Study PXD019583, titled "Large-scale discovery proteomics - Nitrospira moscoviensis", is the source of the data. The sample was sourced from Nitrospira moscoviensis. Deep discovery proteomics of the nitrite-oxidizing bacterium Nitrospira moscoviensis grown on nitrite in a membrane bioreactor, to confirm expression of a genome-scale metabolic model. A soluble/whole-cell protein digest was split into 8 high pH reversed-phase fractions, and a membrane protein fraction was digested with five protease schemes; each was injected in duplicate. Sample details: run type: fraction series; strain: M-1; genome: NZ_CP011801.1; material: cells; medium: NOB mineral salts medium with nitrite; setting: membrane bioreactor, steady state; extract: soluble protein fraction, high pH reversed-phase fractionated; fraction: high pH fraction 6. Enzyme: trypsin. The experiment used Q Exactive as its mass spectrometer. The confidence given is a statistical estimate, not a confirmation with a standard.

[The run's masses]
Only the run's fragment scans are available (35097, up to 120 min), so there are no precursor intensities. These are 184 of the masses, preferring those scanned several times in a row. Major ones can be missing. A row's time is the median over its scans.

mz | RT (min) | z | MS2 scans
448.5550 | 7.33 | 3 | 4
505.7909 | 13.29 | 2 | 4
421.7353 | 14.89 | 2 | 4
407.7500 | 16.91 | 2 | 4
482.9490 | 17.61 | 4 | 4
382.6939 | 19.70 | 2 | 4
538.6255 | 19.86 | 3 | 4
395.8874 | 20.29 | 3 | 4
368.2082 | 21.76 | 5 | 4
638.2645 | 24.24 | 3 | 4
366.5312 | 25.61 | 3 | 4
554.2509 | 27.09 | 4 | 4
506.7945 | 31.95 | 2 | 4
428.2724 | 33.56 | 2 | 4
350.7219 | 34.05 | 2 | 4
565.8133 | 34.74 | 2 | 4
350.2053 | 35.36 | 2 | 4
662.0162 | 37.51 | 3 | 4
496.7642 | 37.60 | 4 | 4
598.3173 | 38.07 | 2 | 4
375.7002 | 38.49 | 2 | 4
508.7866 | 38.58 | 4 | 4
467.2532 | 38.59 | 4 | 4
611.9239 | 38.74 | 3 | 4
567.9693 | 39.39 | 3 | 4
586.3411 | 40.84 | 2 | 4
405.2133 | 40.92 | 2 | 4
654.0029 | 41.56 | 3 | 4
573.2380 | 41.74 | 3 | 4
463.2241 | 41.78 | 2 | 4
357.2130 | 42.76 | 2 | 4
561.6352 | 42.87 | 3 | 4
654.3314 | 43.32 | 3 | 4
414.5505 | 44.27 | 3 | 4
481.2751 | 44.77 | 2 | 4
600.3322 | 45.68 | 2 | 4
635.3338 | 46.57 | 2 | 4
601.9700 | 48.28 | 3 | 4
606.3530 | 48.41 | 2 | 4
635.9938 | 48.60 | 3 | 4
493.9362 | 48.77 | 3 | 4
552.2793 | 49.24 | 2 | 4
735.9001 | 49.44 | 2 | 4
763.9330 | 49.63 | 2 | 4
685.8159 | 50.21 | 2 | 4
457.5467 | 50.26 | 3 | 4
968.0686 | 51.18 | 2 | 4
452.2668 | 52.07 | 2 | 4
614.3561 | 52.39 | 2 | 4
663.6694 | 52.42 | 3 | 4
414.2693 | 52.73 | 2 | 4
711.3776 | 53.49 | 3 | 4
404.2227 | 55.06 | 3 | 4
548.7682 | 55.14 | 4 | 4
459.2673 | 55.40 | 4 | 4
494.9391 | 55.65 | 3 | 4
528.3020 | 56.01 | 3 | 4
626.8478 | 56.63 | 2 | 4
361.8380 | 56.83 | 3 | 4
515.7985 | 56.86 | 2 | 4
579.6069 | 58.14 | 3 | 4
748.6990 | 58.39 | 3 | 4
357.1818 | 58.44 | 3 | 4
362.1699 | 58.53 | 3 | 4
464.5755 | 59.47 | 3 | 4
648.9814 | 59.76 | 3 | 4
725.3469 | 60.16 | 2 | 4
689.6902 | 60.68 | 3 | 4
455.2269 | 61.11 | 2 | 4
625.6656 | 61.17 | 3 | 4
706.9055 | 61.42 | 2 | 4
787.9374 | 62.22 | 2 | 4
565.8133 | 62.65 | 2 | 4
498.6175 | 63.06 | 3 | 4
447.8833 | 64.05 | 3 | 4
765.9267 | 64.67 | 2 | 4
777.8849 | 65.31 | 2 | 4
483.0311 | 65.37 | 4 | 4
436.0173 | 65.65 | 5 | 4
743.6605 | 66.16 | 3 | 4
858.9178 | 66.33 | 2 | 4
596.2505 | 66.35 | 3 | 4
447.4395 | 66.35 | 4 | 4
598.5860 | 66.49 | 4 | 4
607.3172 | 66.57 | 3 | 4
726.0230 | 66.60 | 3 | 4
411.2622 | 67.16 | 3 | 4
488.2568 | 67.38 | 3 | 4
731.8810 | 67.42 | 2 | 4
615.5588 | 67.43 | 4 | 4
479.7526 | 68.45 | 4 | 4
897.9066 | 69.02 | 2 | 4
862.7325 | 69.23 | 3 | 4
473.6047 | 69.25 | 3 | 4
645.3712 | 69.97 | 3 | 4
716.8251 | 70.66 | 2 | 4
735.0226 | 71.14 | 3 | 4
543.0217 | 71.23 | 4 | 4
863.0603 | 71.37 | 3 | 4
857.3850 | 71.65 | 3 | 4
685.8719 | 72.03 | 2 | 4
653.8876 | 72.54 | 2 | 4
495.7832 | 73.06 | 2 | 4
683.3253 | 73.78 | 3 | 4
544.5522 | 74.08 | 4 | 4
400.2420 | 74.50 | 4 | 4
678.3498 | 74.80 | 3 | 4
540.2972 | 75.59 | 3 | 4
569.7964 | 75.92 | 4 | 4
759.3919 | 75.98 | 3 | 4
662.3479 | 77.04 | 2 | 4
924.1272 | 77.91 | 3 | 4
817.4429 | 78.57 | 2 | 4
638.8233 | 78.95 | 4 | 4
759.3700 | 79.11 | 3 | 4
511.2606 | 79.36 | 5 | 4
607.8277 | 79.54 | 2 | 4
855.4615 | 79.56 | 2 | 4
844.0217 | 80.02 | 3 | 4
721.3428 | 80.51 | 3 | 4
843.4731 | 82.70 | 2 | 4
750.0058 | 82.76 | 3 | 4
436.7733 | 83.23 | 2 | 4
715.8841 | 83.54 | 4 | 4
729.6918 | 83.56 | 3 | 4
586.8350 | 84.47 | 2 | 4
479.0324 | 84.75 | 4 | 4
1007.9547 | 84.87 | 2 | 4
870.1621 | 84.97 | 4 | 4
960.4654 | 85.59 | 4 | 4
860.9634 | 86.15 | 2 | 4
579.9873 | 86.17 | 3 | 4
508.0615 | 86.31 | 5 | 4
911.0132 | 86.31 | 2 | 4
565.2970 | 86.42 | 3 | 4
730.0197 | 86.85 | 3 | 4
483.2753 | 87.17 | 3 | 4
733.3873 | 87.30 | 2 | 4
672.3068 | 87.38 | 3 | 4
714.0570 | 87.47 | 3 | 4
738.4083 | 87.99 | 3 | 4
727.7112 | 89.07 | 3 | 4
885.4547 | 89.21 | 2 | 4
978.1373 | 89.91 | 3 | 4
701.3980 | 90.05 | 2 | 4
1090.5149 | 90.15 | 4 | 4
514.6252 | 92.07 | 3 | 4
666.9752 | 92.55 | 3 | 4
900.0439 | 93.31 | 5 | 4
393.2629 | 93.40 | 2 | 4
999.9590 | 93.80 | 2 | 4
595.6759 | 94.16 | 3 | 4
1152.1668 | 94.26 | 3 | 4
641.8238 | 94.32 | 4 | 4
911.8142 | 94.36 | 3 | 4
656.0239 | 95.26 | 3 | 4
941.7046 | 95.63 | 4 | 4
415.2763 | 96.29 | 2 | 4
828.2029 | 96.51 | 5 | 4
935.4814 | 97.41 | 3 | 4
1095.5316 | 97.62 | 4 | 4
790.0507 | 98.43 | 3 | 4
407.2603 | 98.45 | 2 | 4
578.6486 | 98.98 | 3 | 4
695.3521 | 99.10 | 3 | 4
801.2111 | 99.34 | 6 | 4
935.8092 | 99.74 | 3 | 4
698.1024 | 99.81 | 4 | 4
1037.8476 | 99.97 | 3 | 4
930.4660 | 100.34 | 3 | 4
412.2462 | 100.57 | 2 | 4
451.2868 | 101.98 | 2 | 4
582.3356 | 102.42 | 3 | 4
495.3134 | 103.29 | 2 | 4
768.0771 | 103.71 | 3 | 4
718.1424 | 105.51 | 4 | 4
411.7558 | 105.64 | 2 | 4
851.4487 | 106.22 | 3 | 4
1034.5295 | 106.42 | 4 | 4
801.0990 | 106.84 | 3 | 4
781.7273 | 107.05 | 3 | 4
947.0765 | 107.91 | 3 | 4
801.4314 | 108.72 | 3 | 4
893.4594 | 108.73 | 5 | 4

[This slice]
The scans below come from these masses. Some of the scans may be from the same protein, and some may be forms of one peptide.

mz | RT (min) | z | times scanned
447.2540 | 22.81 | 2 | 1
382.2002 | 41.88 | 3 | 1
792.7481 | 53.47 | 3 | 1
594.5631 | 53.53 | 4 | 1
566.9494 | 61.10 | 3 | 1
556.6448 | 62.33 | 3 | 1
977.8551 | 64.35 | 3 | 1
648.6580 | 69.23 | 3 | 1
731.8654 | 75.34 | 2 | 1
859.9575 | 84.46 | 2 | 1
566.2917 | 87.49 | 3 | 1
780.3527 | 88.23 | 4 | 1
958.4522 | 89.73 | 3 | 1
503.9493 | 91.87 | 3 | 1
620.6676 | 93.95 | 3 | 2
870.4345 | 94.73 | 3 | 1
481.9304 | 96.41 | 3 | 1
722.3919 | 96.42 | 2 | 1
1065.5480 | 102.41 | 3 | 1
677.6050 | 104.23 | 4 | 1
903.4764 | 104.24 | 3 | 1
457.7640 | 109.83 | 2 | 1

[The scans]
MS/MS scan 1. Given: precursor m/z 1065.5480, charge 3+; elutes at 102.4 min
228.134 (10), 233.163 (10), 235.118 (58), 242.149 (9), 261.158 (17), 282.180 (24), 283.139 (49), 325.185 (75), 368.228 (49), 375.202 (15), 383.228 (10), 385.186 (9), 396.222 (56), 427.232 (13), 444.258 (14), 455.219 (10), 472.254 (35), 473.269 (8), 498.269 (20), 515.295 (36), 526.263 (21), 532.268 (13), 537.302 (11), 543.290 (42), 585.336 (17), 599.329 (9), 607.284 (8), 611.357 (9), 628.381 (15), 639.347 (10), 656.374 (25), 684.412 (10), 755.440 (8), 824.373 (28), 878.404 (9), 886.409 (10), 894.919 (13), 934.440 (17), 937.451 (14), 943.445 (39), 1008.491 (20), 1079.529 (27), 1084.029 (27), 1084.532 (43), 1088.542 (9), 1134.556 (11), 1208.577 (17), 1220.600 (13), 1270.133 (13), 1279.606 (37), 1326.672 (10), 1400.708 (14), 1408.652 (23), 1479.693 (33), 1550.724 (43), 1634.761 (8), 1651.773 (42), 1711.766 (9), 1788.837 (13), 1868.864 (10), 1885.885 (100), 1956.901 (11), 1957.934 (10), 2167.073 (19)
Ion assignments: y17 at 1885.89 | PNL internal at 325.19 | PH internal at 235.12 | b4 at 396.22 | b3 at 283.14 | a4 at 368.23 | y14 at 1550.72 | y20++ iso1 at 1084.53 | b5 at 543.29 | y15 at 1651.77 | y17++ at 943.45 | y11 at 1279.61 | a5 at 515.30 | PNLF internal at 472.25 | y13 at 1479.69 | y6 at 824.37 | y20++ at 1084.03 | y9 at 1079.53 | b6 at 656.37 | PLA internal at 282.18 | y12 at 1408.65 | b5-NH3 at 526.26 | y8 at 1008.49 | y20 at 2167.07 | PNLFI internal at 585.34 | y17-H2O++ at 934.44 | y10 at 1208.58 | LF internal at 261.16 | a6 at 628.38 | NLF internal at 375.20 | y7 at 937.45 | y16 at 1788.84 | y4 at 532.27 | y24++ at 1270.13 | y16++ at 894.92 | y23++ at 1220.60 | y21++ at 1134.56 | y18 at 1956.90 | LF-CO internal at 233.16 | y17-NH3 at 1868.86 | NL internal at 228.13 | b6-NH3 at 639.35 | y16-NH3++ at 886.41 | y25++ at 1326.67 | ATPL internal at 383.23 | b7 at 755.44 | PHTAAE internal at 607.28 | y15-NH3 at 1634.76
Suggested sequence: APNLFIVTATPLAPHTAAEAEAAIYEELDR
Posterior probability: 99%
Protein: Putative Peptidase M16 (NITMOv2_4603, A0A0K2GJ59)

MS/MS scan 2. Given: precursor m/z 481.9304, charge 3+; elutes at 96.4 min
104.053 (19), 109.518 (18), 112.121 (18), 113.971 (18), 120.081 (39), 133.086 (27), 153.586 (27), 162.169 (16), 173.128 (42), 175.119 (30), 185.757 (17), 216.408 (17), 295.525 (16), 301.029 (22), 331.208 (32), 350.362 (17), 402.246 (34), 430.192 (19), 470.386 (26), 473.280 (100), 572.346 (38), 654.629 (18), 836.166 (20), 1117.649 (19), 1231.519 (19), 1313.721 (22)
Ion assignments: y5 at 473.28 | a2 at 173.13 | y6 at 572.35 | y4 at 402.25 | y3 at 331.21 | y1 at 175.12 | b4 at 430.19
Suggested sequence: SLNDLESLVAAVGR
Posterior probability: 90%
Protein: Peptide chain release factor 3 (prfC, A0A0K2GBV2)

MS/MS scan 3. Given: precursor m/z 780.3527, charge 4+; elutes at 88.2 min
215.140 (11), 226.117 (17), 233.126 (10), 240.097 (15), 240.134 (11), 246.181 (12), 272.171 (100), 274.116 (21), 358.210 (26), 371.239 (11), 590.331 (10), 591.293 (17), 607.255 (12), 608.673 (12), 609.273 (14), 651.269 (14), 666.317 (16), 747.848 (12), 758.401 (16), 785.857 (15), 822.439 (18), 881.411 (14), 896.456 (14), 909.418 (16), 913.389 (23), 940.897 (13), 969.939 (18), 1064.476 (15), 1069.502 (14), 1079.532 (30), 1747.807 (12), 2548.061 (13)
Ion assignments: y2 at 272.17 | b16++ at 913.39 | b17++ at 969.94 | y5 at 591.29 | b16+++ at 609.27
Suggested sequence: GMGPM[Oxidation]AHEEREQTLNQLLVEMDGFDPR with an M+2 precursor
Posterior probability: 30%
Also possible: GM[Oxidation]GPMAHEEREQTLNQLLVEMDGFDPR with an M+2 precursor (prob. 25%)
The site of the modification is ambiguous.
Protein: ATP-dependent zinc metalloprotease FtsH (ftsH, A0A0K2GHB2), if the peptide is right

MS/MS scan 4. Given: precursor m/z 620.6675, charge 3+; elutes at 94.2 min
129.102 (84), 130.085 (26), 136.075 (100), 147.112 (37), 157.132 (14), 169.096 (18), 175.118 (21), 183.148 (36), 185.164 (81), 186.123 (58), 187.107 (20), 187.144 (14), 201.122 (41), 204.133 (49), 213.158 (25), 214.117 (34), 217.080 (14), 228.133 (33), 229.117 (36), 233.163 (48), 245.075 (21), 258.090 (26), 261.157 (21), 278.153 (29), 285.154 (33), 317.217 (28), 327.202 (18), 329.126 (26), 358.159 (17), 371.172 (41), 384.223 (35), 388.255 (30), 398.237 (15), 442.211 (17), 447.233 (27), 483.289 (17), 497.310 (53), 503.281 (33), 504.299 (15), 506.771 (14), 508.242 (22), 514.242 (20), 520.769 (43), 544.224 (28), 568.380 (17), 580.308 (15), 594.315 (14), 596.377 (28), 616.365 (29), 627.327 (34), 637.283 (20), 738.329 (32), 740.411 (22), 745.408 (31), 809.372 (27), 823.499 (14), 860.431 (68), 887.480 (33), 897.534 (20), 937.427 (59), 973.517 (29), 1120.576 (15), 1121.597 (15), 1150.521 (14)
Ion assignments: y1-H2O at 129.10 | y8 at 860.43 | b2 at 186.12 | y2 at 204.13 | PC[Carbamidomethyl]I internal at 371.17 | y1 at 147.11 | b6 at 627.33 | b8 at 887.48 | y5 at 503.28 | y7 at 745.41 | y4 at 388.26 | y6 at 616.37 | y9 at 973.52 | y3 at 317.22 | APC[Carbamidomethyl] internal at 329.13 | y1-NH3 at 130.09 | b7 at 740.41 | b5 at 514.24 | y2-NH3 at 187.11 | b2-NH3 at 169.10 | IDE internal at 358.16 | APC[Carbamidomethyl]I internal at 442.21 | y10 at 1120.58
Suggested sequence: GKAPC[Carbamidomethyl]IIFIDELDALGK
Posterior probability: 99%
Protein: ATP-dependent zinc metalloprotease FtsH (ftsH, A0A0K2GHB2)
Probably co-isolated: IVGGVAVINVGAATETEMK, 3+, precursor 620.33. Ions: b2 at 213.16 | y2 at 278.15 | b4 at 327.20 | b6 at 497.31 | y4 at 508.24 | b7 at 596.38 | y5 at 637.28 | y6 at 738.33 | y7 at 809.37 | b9 at 823.50 | y9 at 937.43

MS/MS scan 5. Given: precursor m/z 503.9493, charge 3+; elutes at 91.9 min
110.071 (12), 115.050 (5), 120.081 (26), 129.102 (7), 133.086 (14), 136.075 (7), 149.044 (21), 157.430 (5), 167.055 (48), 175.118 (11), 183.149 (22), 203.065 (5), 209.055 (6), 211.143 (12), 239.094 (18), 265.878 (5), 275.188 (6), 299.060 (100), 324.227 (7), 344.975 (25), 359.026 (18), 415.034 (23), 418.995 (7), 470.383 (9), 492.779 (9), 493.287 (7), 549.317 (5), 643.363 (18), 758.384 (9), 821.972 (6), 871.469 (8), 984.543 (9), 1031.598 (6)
Ion assignments: F immonium at 120.08 | y5 at 643.36 | H immonium at 110.07 | y1 at 175.12 | y6 at 758.38 | y8++ at 492.78 | y8 at 984.54 | y7 at 871.47 | IPL internal at 324.23 | b2 at 203.07 | y9++ at 549.32
Suggested sequence: SDIPLLIDHFLAR
Posterior probability: 99%
Protein: Acetoacetate metabolism regulatory protein AtoC (atoC, A0A0K2GCK2)

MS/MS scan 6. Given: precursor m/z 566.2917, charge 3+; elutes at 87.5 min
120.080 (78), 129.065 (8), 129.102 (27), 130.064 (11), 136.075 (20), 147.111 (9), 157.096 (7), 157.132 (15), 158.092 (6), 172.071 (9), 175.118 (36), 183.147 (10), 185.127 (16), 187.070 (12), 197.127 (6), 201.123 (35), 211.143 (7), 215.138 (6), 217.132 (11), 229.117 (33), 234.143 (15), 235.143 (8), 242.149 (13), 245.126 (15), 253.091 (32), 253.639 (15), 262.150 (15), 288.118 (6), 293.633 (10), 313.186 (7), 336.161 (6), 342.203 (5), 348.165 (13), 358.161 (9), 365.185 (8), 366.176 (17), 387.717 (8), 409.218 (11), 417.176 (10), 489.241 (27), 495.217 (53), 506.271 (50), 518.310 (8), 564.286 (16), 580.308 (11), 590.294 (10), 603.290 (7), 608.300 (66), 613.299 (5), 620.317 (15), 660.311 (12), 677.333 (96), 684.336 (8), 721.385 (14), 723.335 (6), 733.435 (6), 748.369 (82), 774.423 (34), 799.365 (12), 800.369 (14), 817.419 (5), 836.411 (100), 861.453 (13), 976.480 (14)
Ion assignments: b7 at 836.41 | y6 at 677.33 | y7 at 748.37 | F immonium at 120.08 | b5 at 608.30 | b4 at 495.22 | y4 at 506.27 | y1 at 175.12 | DL-CO internal at 201.12 | DL internal at 229.12 | b2 at 253.09 | y4-NH3 at 489.24 | b3 at 366.18 | y5 at 620.32 | y2-NH3 at 245.13 | y2 at 262.15 | y4++ at 253.64 | b6 at 721.39 | y9 at 976.48 | y8 at 861.45 | b3-H2O at 348.17 | IAG internal at 242.15 | y6-NH3 at 660.31 | a5 at 580.31 | y3 at 409.22 | b5-H2O at 590.29 | DLE internal at 358.16 | GN internal at 172.07 | AG internal at 129.07 | y5-NH3 at 603.29 | y1-NH3 at 158.09 | LLD internal at 342.20
Suggested sequence: HDLELLDIAGNPFSR
Posterior probability: 99%
Protein: Peptide chain release factor 3 (prfC, A0A0K2GBV2)
Probably co-isolated: IALQAGEVIDATFMSK, 3+, precursor 565.30. Ions: y1 at 147.11 | b2 at 185.13 | y2 at 234.14 | y3 at 365.19 | y5 at 613.30 | y6 at 684.34 | y7 at 799.37

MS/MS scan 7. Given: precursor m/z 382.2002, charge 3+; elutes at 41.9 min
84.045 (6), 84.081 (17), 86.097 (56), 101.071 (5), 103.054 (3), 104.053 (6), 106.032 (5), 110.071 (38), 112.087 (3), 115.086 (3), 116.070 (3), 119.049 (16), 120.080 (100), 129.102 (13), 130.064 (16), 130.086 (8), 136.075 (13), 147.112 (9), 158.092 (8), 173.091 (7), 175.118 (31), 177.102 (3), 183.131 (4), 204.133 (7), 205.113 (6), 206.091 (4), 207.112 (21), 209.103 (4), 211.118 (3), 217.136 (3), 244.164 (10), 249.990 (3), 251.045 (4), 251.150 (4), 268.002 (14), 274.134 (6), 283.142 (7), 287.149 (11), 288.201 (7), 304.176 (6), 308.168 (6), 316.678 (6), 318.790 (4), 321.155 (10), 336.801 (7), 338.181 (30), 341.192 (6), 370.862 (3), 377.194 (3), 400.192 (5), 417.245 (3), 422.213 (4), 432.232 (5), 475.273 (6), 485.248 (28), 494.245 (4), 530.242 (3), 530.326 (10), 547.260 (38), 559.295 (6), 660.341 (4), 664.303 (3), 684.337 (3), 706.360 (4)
Ion assignments: F immonium at 120.08 | L/I immonium at 86.10 | b4 at 547.26 | y1 at 175.12 | y2 at 338.18 | y3 at 485.25 | Y immonium at 136.08 | b2-NH3 at 287.15 | y2-NH3 at 321.16 | y1-NH3 at 158.09 | Q-NH3 immonium at 84.05 | b2 at 304.18 | b4++ at 274.13 | b3 at 432.23 | Q immonium at 101.07 | RQD internal at 400.19 | b5 at 660.34 | R-NH3 immonium at 112.09
Suggested sequence: FRQDLFYR
Posterior probability: 99%
Protein: Acetoacetate metabolism regulatory protein AtoC (atoC, A0A0K2GCK2)

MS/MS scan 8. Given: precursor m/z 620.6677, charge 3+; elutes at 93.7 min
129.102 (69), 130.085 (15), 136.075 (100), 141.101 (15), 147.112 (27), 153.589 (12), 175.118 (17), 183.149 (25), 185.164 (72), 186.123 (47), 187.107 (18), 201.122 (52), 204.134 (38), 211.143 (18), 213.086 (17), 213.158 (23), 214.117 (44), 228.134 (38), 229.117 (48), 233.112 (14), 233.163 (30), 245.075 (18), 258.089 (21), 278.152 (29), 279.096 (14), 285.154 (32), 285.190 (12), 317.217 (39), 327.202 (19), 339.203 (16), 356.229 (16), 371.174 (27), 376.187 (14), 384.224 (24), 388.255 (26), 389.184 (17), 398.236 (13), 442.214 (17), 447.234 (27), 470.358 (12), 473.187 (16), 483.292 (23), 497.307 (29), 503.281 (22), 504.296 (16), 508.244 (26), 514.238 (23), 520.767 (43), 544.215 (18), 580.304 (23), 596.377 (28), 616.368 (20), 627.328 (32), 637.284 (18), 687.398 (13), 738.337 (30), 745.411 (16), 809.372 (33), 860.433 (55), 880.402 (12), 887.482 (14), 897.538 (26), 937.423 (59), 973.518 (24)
Same precursor as scan 4 and at about the same time. The peaks in common include scan 4's y2, y3, y4, y5, y6, y7, y8 and y9.
Ion assignments: y1-H2O at 129.10 | y8 at 860.43 | b2 at 186.12 | y3 at 317.22 | y2 at 204.13 | b6 at 627.33 | y1 at 147.11 | PC[Carbamidomethyl]I internal at 371.17 | y4 at 388.26 | y9 at 973.52 | b5 at 514.24 | y5 at 503.28 | y6 at 616.37 | y2-NH3 at 187.11 | APC[Carbamidomethyl]I internal at 442.21 | y7 at 745.41 | DELD internal at 473.19 | y1-NH3 at 130.09 | b8 at 887.48 | FID internal at 376.19
Suggested sequence: GKAPC[Carbamidomethyl]IIFIDELDALGK
Posterior probability: 99%
Protein: ATP-dependent zinc metalloprotease FtsH (ftsH, A0A0K2GHB2)
Probably co-isolated: IVGGVAVINVGAATETEMK, 3+, precursor 620.33. Ions: b2 at 213.16 | y2 at 278.15 | b4 at 327.20 | b6 at 497.31 | y4 at 508.24 | b7 at 596.38 | y5 at 637.28 | y6 at 738.34 | y7 at 809.37 | y8 at 880.40 | y9 at 937.42

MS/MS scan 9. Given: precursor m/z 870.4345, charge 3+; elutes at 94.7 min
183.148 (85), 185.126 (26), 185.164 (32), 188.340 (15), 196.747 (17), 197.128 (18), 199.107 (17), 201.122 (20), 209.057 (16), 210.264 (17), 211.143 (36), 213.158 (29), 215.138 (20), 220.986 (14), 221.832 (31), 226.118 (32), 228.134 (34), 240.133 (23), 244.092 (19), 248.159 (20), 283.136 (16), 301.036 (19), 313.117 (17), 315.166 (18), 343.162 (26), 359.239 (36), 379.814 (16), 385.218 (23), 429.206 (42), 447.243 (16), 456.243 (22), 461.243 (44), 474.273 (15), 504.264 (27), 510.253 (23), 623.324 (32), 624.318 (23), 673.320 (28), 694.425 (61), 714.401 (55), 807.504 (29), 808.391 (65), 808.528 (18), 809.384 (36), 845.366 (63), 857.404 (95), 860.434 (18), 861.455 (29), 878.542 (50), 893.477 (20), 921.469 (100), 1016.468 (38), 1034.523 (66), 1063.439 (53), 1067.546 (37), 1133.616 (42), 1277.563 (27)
Ion assignments: b9 at 921.47 | b8 at 808.39 | y7 at 845.37 | y9 at 1063.44 | b9++ at 461.24 | b11 at 1133.62 | y5 at 673.32 | y4 at 510.25 | y2 at 248.16 | b2 at 201.12 | a9 at 893.48 | LSGG internal at 315.17
Suggested sequence: ISHGLNADILVLSGGVSMGDYDFTK
Posterior probability: 90%
Protein: Molybdopterin molybdenumtransferase (moeA, A0A0K2GGH8)

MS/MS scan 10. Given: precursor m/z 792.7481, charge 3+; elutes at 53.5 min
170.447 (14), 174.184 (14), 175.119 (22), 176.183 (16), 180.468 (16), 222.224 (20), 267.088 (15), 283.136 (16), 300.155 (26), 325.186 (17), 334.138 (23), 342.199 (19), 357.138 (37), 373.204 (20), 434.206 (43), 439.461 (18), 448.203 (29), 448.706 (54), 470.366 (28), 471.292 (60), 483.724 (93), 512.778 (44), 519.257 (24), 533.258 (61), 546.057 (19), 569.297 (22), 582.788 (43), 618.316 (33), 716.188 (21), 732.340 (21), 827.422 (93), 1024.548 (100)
Ion assignments: b9++ at 483.72 | y8 at 827.42 | b10++ at 533.26 | y4 at 471.29 | b8++ iso1 at 448.71 | b11++ at 582.79 | PGSD internal at 357.14 | b12++ at 618.32 | b8++ at 448.20 | y5-NH3 at 569.30 | PVQ internal at 325.19
Suggested sequence: VAYHETGHAVVALSLPGSDPVQK with an M+1 precursor
Posterior probability: 90%
Protein: ATP-dependent zinc metalloprotease FtsH (ftsH, A0A0K2GHB2)

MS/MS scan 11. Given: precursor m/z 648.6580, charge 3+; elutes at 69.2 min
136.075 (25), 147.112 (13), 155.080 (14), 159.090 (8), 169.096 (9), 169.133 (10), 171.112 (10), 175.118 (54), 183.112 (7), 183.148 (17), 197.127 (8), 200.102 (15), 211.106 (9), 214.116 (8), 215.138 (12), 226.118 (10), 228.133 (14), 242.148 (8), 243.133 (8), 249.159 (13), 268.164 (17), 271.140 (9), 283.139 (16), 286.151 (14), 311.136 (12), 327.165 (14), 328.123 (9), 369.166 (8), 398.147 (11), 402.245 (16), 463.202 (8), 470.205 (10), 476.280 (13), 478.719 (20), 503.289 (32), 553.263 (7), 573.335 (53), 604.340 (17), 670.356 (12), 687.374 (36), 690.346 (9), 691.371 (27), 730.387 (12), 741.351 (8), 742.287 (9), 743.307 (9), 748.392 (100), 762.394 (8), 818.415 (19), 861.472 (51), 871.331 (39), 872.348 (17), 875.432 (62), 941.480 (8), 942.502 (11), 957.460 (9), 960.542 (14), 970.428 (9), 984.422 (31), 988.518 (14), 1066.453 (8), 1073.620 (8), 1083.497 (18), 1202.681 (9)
Ion assignments: y7 at 748.39 | y1 at 175.12 | y8 at 861.47 | b7 at 871.33 | y4 at 503.29 | b8 at 984.42 | y6 at 691.37 | b9 at 1083.50 | y5 at 604.34 | y3 at 402.25 | y2-NH3 at 286.15 | y9 at 960.54 | b2 at 228.13 | y7-H2O at 730.39 | EL-CO internal at 215.14 | y12++ at 670.36 | MHE internal at 398.15 | LG internal at 171.11 | y11 at 1202.68 | b6 at 742.29 | b2-NH3 at 211.11 | EL internal at 243.13 | y10 at 1073.62 | b9-NH3 at 1066.45
Suggested sequence: LNDMMHELVLGSTTVQR
Posterior probability: 99%
Protein: asparagine synthase (glutamine-hydrolyzing) (NITMOv2_3390, A0A0K2GGN6)
Probably co-isolated: IYGPQGAAAQLGMNPSTLR, 3+, precursor 649.00. Ions: y4 at 476.28 | y5 at 573.34 | y6 at 687.37 | y7 at 818.42 | y8 at 875.43 | y9 at 988.52

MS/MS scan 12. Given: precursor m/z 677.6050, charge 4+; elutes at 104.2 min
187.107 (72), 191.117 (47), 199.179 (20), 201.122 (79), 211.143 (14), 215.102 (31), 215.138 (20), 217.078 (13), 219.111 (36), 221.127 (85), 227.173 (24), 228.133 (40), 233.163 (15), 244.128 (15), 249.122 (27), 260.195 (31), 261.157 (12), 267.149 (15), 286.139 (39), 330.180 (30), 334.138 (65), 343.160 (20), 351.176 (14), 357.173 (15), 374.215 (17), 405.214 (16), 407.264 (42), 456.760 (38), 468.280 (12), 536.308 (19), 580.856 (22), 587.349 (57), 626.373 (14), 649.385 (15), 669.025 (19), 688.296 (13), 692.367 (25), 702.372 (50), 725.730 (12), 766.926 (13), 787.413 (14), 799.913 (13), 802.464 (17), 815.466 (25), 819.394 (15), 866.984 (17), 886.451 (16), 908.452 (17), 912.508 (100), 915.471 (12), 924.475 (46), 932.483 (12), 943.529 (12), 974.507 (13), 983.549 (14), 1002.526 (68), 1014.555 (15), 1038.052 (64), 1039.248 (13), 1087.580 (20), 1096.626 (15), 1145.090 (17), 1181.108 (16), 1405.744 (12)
Ion assignments: b2 at 201.12 | y17++ at 1002.53 | FAD internal at 334.14 | y18++ at 1038.05 | y15++ at 924.48 | y3 at 407.26 | VAG internal at 228.13 | ADV internal at 286.14 | y2 at 260.20 | b3-H2O at 330.18 | y18+++ at 692.37 | y9++ at 580.86 | y19++ at 1087.58 | DVAG internal at 343.16 | y4 at 536.31 | y20++ at 1145.09 | y13++ at 802.46 | y14++ at 866.98 | ADVA internal at 357.17 | y5 at 649.39 | y21+++ at 787.41 | y12++ at 766.93 | y15-H2O++ at 915.47
Suggested sequence: VTFADVAGVDEAKDELREIIEFLK
Posterior probability: 99%
Protein: ATP-dependent zinc metalloprotease FtsH (ftsH, A0A0K2GHB2)

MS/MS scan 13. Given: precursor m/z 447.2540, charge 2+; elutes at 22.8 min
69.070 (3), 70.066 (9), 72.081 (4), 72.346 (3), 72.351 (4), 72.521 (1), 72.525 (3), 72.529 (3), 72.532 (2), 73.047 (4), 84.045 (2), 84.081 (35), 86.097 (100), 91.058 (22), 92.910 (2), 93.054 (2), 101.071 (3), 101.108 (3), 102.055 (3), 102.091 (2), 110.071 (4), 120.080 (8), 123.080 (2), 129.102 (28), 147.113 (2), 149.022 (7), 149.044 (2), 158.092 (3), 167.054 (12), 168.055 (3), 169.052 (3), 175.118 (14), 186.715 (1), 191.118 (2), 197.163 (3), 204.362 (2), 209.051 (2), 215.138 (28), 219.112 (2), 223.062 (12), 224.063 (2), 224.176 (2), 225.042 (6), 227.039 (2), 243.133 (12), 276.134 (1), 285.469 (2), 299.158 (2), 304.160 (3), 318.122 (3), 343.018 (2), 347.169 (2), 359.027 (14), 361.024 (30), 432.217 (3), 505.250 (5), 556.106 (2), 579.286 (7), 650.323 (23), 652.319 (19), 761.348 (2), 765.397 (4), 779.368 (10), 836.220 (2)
Ion assignments: L/I immonium at 86.10 | K-NH3 immonium at 84.08 | y5 at 652.32 | y1 at 175.12 | F immonium at 120.08 | y4 at 505.25 | y6 at 765.40 | V immonium at 72.08 | a1 at 101.11 | y1-NH3 at 158.09 | y2-NH3 at 318.12 | b2-H2O at 224.18
Suggested sequence: KLFAVC[Carbamidomethyl]R
Posterior probability: 98%
Protein: Peptide chain release factor 3 (prfC, A0A0K2GBV2)

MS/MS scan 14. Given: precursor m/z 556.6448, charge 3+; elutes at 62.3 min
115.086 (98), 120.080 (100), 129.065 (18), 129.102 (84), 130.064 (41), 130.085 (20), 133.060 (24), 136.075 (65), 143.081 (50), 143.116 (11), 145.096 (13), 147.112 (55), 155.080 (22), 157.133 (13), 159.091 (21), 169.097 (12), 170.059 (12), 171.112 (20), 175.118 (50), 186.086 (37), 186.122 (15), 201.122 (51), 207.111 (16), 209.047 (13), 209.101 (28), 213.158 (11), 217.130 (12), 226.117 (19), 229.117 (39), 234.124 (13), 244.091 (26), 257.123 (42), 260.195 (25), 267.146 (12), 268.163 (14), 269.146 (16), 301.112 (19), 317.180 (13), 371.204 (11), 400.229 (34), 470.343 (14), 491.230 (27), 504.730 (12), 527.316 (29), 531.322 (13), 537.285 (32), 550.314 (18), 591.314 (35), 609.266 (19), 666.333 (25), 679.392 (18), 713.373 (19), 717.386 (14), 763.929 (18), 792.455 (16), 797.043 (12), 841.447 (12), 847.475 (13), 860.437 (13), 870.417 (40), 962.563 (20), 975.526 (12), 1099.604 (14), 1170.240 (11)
Ion assignments: a2 at 115.09 | y1-H2O at 129.10 | Y immonium at 136.08 | y1 at 147.11 | b2 at 143.08 | AGQ internal at 257.12 | y2 at 260.20 | y8 at 962.56 | y1-NH3 at 130.09 | y9++ at 550.31 | y6 at 792.46
Suggested sequence: AAGQAVAHAVLQQYLK
Posterior probability: 90%
Protein: asparagine synthase (glutamine-hydrolyzing) (NITMOv2_3390, A0A0K2GGN6)

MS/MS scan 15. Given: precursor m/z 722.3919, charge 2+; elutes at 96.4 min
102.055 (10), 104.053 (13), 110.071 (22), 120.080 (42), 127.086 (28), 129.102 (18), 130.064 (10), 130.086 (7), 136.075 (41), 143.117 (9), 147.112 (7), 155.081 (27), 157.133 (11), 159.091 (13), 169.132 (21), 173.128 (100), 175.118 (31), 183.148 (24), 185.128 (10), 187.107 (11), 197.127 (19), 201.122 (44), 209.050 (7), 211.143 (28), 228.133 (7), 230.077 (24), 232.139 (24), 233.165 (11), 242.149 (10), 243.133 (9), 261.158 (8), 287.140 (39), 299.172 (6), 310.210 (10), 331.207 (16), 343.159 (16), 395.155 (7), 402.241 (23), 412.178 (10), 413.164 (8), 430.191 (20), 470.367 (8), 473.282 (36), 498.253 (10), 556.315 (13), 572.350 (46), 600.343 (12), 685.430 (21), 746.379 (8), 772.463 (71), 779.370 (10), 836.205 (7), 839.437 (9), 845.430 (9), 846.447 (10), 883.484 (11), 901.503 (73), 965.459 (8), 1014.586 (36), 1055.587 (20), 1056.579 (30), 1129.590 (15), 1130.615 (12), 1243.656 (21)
Same neutral mass as scan 2, in a different charge state and at about the same time. Shared peaks include scan 2's b4, y1, y3, y4, y5 and y6.
Ion assignments: a2 at 173.13 | y9 at 901.50 | y8 at 772.46 | y6 at 572.35 | b2 at 201.12 | y10 at 1014.59 | y5 at 473.28 | y1 at 175.12 | ND internal at 230.08 | y2 at 232.14 | y4 at 402.24 | y7 at 685.43 | y12 at 1243.66 | b4 at 430.19 | LND internal at 343.16 | y3 at 331.21 | b4-H2O at 412.18 | VAA internal at 242.15 | E immonium at 102.06 | LE internal at 243.13 | b4-NH3 at 413.16 | LN internal at 228.13 | AAVG internal at 299.17
Suggested sequence: SLNDLESLVAAVGR
Posterior probability: 99%
Protein: Peptide chain release factor 3 (prfC, A0A0K2GBV2)

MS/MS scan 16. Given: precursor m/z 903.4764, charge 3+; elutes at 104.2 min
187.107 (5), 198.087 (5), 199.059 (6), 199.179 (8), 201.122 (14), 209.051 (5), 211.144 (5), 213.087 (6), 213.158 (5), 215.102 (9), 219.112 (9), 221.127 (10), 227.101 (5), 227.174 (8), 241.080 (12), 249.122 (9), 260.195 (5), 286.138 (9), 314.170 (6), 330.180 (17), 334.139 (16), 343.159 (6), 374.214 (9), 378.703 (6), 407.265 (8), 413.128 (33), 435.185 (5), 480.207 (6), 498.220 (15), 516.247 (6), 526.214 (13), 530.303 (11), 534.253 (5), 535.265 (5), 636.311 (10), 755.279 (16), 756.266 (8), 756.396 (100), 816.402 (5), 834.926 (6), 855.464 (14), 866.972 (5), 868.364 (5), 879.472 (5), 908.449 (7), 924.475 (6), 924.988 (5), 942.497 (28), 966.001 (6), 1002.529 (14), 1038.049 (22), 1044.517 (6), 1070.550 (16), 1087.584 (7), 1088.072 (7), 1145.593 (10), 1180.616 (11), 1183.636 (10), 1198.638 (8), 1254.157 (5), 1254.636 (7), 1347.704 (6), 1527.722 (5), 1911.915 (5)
Ion assignments: y18++ at 1038.05 | b3-H2O at 330.18 | y17++ at 1002.53 | b2 at 201.12 | y21++ at 1180.62 | y3 at 407.27 | y19++ at 1087.58 | b5-H2O at 516.25 | y14++ at 866.97 | y22++ at 1254.16 | y2 at 260.20 | b5 at 534.25
Suggested sequence: VTFADVAGVDEAKDELREIIEFLK with an M+1 precursor
Posterior probability: 90%
Protein: ATP-dependent zinc metalloprotease FtsH (ftsH, A0A0K2GHB2)

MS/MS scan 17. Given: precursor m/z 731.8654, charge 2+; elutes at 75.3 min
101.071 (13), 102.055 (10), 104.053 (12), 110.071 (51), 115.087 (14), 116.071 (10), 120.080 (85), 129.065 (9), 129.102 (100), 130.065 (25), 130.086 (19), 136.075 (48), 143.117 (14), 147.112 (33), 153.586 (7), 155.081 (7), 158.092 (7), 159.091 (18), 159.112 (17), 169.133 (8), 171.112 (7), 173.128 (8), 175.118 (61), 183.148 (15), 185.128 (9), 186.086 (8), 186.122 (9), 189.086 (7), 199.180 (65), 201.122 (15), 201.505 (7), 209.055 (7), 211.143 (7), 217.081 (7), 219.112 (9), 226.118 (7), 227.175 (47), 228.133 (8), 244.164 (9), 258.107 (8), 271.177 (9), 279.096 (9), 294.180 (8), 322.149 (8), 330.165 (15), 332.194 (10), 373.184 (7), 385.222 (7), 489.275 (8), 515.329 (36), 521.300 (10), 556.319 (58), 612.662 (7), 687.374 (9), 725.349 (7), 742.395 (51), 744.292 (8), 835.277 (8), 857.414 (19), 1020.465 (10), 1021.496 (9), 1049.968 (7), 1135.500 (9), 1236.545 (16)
Ion assignments: a2 at 199.18 | y1 at 175.12 | y5 at 556.32 | y6 at 742.40 | Y immonium at 136.08 | b2 at 227.18 | y7 at 857.41 | W immonium at 159.09 | y10 at 1236.55 | LTD internal at 330.17 | y8 at 1020.47 | y2-NH3 at 271.18 | y9 at 1135.50 | y1-NH3 at 158.09 | y3-NH3 at 385.22
Suggested sequence: LLTDYDWPGNIR
Posterior probability: 99%
Protein: Acetoacetate metabolism regulatory protein AtoC (atoC, A0A0K2GCK2)

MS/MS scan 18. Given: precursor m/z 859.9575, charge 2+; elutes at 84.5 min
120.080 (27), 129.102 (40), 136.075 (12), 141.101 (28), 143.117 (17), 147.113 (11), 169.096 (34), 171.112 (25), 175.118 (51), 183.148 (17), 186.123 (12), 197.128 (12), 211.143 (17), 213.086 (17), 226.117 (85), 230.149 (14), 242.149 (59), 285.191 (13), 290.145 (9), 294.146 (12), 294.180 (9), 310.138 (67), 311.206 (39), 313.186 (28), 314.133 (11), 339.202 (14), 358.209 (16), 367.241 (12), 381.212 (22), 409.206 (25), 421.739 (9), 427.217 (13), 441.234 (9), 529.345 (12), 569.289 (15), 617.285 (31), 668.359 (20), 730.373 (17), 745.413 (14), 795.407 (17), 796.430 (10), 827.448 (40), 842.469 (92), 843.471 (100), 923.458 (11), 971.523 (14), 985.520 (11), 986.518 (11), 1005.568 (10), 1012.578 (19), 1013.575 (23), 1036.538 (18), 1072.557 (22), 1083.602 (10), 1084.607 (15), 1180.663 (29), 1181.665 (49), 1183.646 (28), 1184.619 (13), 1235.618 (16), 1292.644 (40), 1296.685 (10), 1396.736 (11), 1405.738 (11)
Ion assignments: b9-H2O iso1 at 843.47 | b9-H2O at 842.47 | b3 at 242.15 | y1 at 175.12 | b12-H2O iso1 at 1181.67 | y11 at 1292.64 | y5 at 617.29 | b12-H2O at 1180.66 | b4 at 313.19 | b2 at 171.11 | y9 at 1072.56 | a2 at 143.12 | y6 at 730.37 | y10 at 1235.62 | b11-NH3 at 1084.61 | QLP internal at 339.20 | a4 at 285.19 | Y immonium at 136.08 | y12 at 1405.74 | y2 at 290.15 | LPTE internal at 441.23
Suggested sequence: GIAALGYTLQLPTEDR with an M+1 precursor
Posterior probability: 99%
Protein: ATP-dependent zinc metalloprotease FtsH (ftsH, A0A0K2GHB2)

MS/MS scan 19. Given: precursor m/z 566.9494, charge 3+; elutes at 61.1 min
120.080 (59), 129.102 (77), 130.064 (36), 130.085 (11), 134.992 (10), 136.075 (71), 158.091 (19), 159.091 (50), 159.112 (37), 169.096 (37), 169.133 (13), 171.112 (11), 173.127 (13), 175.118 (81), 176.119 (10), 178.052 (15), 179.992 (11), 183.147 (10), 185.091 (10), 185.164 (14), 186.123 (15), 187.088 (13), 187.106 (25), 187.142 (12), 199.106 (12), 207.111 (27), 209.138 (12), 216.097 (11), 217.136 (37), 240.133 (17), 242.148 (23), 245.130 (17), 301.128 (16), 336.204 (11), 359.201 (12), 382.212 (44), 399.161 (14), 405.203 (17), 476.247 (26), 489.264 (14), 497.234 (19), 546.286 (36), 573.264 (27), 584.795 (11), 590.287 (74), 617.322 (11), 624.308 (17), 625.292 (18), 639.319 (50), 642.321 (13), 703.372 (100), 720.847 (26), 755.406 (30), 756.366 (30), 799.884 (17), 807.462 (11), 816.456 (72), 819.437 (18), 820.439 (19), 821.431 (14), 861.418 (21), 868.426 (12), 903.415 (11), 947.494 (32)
Ion assignments: y1 at 175.12 | Y immonium at 136.08 | F immonium at 120.08 | y10++ at 639.32 | W immonium at 159.09 | y6++ at 382.21 | b2-H2O at 169.10 | a2 at 159.11 | y9++ at 546.29 | y12++ at 756.37 | y11++ at 720.85 | b2 at 187.11 | y7-NH3 at 861.42 | y1-NH3 at 158.09 | b3-H2O at 240.13 | y13++ at 799.88 | y8++ at 489.26 | y3 at 359.20
Suggested sequence: VSAYWNVDFTRPSR with an M+1 precursor
Posterior probability: 99%
Protein: asparagine synthase (glutamine-hydrolyzing) (NITMOv2_3390, A0A0K2GGN6)

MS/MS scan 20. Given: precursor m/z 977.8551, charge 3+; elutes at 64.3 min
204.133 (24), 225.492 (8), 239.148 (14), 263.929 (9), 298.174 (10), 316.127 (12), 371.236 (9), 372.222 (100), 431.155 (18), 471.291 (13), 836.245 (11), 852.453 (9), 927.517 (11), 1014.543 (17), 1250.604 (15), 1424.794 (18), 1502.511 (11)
Ion assignments: y4 at 372.22 | y2 at 204.13 | b3 at 431.16 | y14 at 1424.79 | y10 at 1014.54 | b10 at 1250.60 | y5 at 471.29 | b2 at 316.13 | y9 at 927.52 | PVT internal at 298.17
Suggested sequence: WEDIKQEHAIQKPVTLSVIEDVPAGK with an M+1 precursor
Posterior probability: 90%
Protein: Molybdopterin molybdenumtransferase (moeA, A0A0K2GGH8)

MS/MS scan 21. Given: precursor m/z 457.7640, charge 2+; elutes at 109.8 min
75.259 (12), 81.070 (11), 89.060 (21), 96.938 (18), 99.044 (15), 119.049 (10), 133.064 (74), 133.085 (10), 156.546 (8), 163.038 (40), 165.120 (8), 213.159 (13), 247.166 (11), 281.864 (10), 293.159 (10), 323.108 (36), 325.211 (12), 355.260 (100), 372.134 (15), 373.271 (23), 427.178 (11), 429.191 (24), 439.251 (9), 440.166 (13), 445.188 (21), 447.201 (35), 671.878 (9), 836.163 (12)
Ion assignments: none made
Suggested sequence: none found

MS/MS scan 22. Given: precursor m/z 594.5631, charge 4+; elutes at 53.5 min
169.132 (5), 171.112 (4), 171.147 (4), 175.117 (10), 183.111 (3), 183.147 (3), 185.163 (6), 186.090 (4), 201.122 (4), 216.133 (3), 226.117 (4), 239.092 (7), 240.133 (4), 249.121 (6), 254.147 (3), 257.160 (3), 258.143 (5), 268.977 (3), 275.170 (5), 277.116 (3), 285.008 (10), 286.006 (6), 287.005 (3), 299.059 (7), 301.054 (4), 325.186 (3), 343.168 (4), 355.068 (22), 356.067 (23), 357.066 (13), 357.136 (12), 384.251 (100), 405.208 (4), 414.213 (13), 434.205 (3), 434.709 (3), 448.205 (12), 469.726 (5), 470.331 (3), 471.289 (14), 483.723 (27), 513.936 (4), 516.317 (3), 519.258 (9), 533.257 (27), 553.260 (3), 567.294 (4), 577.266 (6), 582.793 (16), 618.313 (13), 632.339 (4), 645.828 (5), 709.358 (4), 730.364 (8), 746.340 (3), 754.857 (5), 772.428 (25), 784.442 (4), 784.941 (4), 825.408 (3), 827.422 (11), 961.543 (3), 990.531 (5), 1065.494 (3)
Ion assignments: b9++ at 483.72 | b10++ at 533.26 | b11++ at 582.79 | y4 at 471.29 | y8++ at 414.21 | b12++ at 618.31 | PGSD internal at 357.14 | b8++ at 448.21 | y8 at 827.42 | y7 at 730.36 | y2 at 275.17 | y2-NH3 at 258.14 | b14-H2O++ at 709.36 | y8-H2O++ at 405.21 | b2 at 171.11 | b10 at 1065.49 | y2-H2O at 257.16 | PGSDPV internal at 553.26 | PVQ internal at 325.19
Suggested sequence: VAYHETGHAVVALSLPGSDPVQK
Posterior probability: 90%
Protein: ATP-dependent zinc metalloprotease FtsH (ftsH, A0A0K2GHB2)

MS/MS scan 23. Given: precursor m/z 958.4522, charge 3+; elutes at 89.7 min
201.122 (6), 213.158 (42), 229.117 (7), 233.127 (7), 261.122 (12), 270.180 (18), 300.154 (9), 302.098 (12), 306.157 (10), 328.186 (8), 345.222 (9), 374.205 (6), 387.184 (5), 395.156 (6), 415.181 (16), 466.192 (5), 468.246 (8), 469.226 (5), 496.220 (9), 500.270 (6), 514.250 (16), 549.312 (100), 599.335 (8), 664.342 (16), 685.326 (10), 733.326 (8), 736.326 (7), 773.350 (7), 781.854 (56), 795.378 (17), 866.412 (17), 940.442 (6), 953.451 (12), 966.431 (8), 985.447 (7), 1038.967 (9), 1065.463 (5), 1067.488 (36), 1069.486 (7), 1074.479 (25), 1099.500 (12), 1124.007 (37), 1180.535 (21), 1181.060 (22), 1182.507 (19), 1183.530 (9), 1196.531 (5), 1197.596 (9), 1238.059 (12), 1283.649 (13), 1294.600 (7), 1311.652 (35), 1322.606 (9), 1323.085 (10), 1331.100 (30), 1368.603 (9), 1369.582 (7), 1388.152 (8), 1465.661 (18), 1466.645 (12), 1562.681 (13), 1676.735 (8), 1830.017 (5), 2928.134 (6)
Ion assignments: y5 at 549.31 | y14++ at 781.85 | b2 at 213.16 | y20++ at 1124.01 | y10 at 1067.49 | b12 at 1311.65 | y24++ at 1331.10 | y19++ at 1074.48 | y21++ at 1180.54 | y11 at 1182.51 | b3 at 270.18 | y13 at 1465.66 | y8 at 866.41 | y7 at 795.38 | b5 at 514.25 | y6 at 664.34 | LGED internal at 415.18 | y14 at 1562.68 | a12 at 1283.65 | GED internal at 302.10 | y9 at 953.45 | y22++ at 1238.06 | LGE internal at 300.15 | y24-NH3++ at 1322.61 | y12 at 1368.60 | y18++ at 1038.97 | y3 at 345.22 | b11 at 1197.60 | y13++ at 733.33 | DIV internal at 328.19 | y15 at 1676.74 | y14-NH3++ at 773.35 | b12-NH3 at 1294.60 | DI internal at 229.12 | DI-CO internal at 201.12 | y19-H2O++ at 1065.46
Suggested sequence: VLGEDIVAERDNPPWDNSAMDGFAVR
Posterior probability: 99%
Protein: Molybdopterin molybdenumtransferase (moeA, A0A0K2GGH8)

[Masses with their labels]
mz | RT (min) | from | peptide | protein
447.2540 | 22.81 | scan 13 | KLFAVC[Carbamidomethyl]R | prfC
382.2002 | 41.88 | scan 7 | FRQDLFYR | atoC
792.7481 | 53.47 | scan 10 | VAYHETGHAVVALSLPGSDPVQK with an M+1 precursor | ftsH
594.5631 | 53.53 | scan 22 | VAYHETGHAVVALSLPGSDPVQK | ftsH
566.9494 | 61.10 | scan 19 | VSAYWNVDFTRPSR with an M+1 precursor | asparagine synthase (glutamine-hydrolyzing) (A0A0K2GGN6)
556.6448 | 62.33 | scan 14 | AAGQAVAHAVLQQYLK | asparagine synthase (glutamine-hydrolyzing) (A0A0K2GGN6)
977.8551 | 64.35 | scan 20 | WEDIKQEHAIQKPVTLSVIEDVPAGK with an M+1 precursor | moeA
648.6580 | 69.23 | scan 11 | LNDMMHELVLGSTTVQR | asparagine synthase (glutamine-hydrolyzing) (A0A0K2GGN6)
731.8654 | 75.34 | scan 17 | LLTDYDWPGNIR | atoC
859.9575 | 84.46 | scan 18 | GIAALGYTLQLPTEDR with an M+1 precursor | ftsH
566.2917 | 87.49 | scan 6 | HDLELLDIAGNPFSR | prfC
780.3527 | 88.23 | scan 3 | GMGPM[Oxidation]AHEEREQTLNQLLVEMDGFDPR with an M+2 precursor (only a guess) | ftsH, if the peptide is right
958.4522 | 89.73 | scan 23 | VLGEDIVAERDNPPWDNSAMDGFAVR | moeA
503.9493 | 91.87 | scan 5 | SDIPLLIDHFLAR | atoC
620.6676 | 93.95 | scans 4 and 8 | GKAPC[Carbamidomethyl]IIFIDELDALGK | ftsH
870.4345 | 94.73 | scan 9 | ISHGLNADILVLSGGVSMGDYDFTK | moeA
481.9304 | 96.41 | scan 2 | SLNDLESLVAAVGR | prfC
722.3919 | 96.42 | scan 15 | SLNDLESLVAAVGR | prfC
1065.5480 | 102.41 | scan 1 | APNLFIVTATPLAPHTAAEAEAAIYEELDR | Putative Peptidase M16 (A0A0K2GJ59)
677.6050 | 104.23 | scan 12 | VTFADVAGVDEAKDELREIIEFLK | ftsH
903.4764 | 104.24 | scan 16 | VTFADVAGVDEAKDELREIIEFLK with an M+1 precursor | ftsH
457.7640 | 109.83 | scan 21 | unknown | -

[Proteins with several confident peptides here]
- Scans 2, 6, 13 and 15: 3 peptides of Peptide chain release factor 3 (prfC, A0A0K2GBV2). These scans cover residues 138-144, 243-257 and 449-462 of its 542 residues.
- Scans 4, 8, 10, 12, 16, 18 and 22: 4 peptides of ATP-dependent zinc metalloprotease FtsH (ftsH, A0A0K2GHB2). These scans cover residues 155-178, 248-264, 416-438 and 445-460 of its 601 residues. Scan 3 may belong here too.
- Scans 5, 7 and 17: 3 peptides of Acetoacetate metabolism regulatory protein AtoC (atoC, A0A0K2GCK2). These scans cover residues 297-304, 320-332 and 351-362 of its 470 residues.
- Scans 9, 20 and 23: 3 peptides of Molybdopterin molybdenumtransferase (moeA, A0A0K2GGH8). These scans cover residues 41-92 and 245-269 of its 432 residues.
- Scans 11, 14 and 19: 3 peptides of asparagine synthase (glutamine-hydrolyzing) (NITMOv2_3390, A0A0K2GGN6). These scans cover residues 84-99, 207-220 and 565-581 of its 628 residues.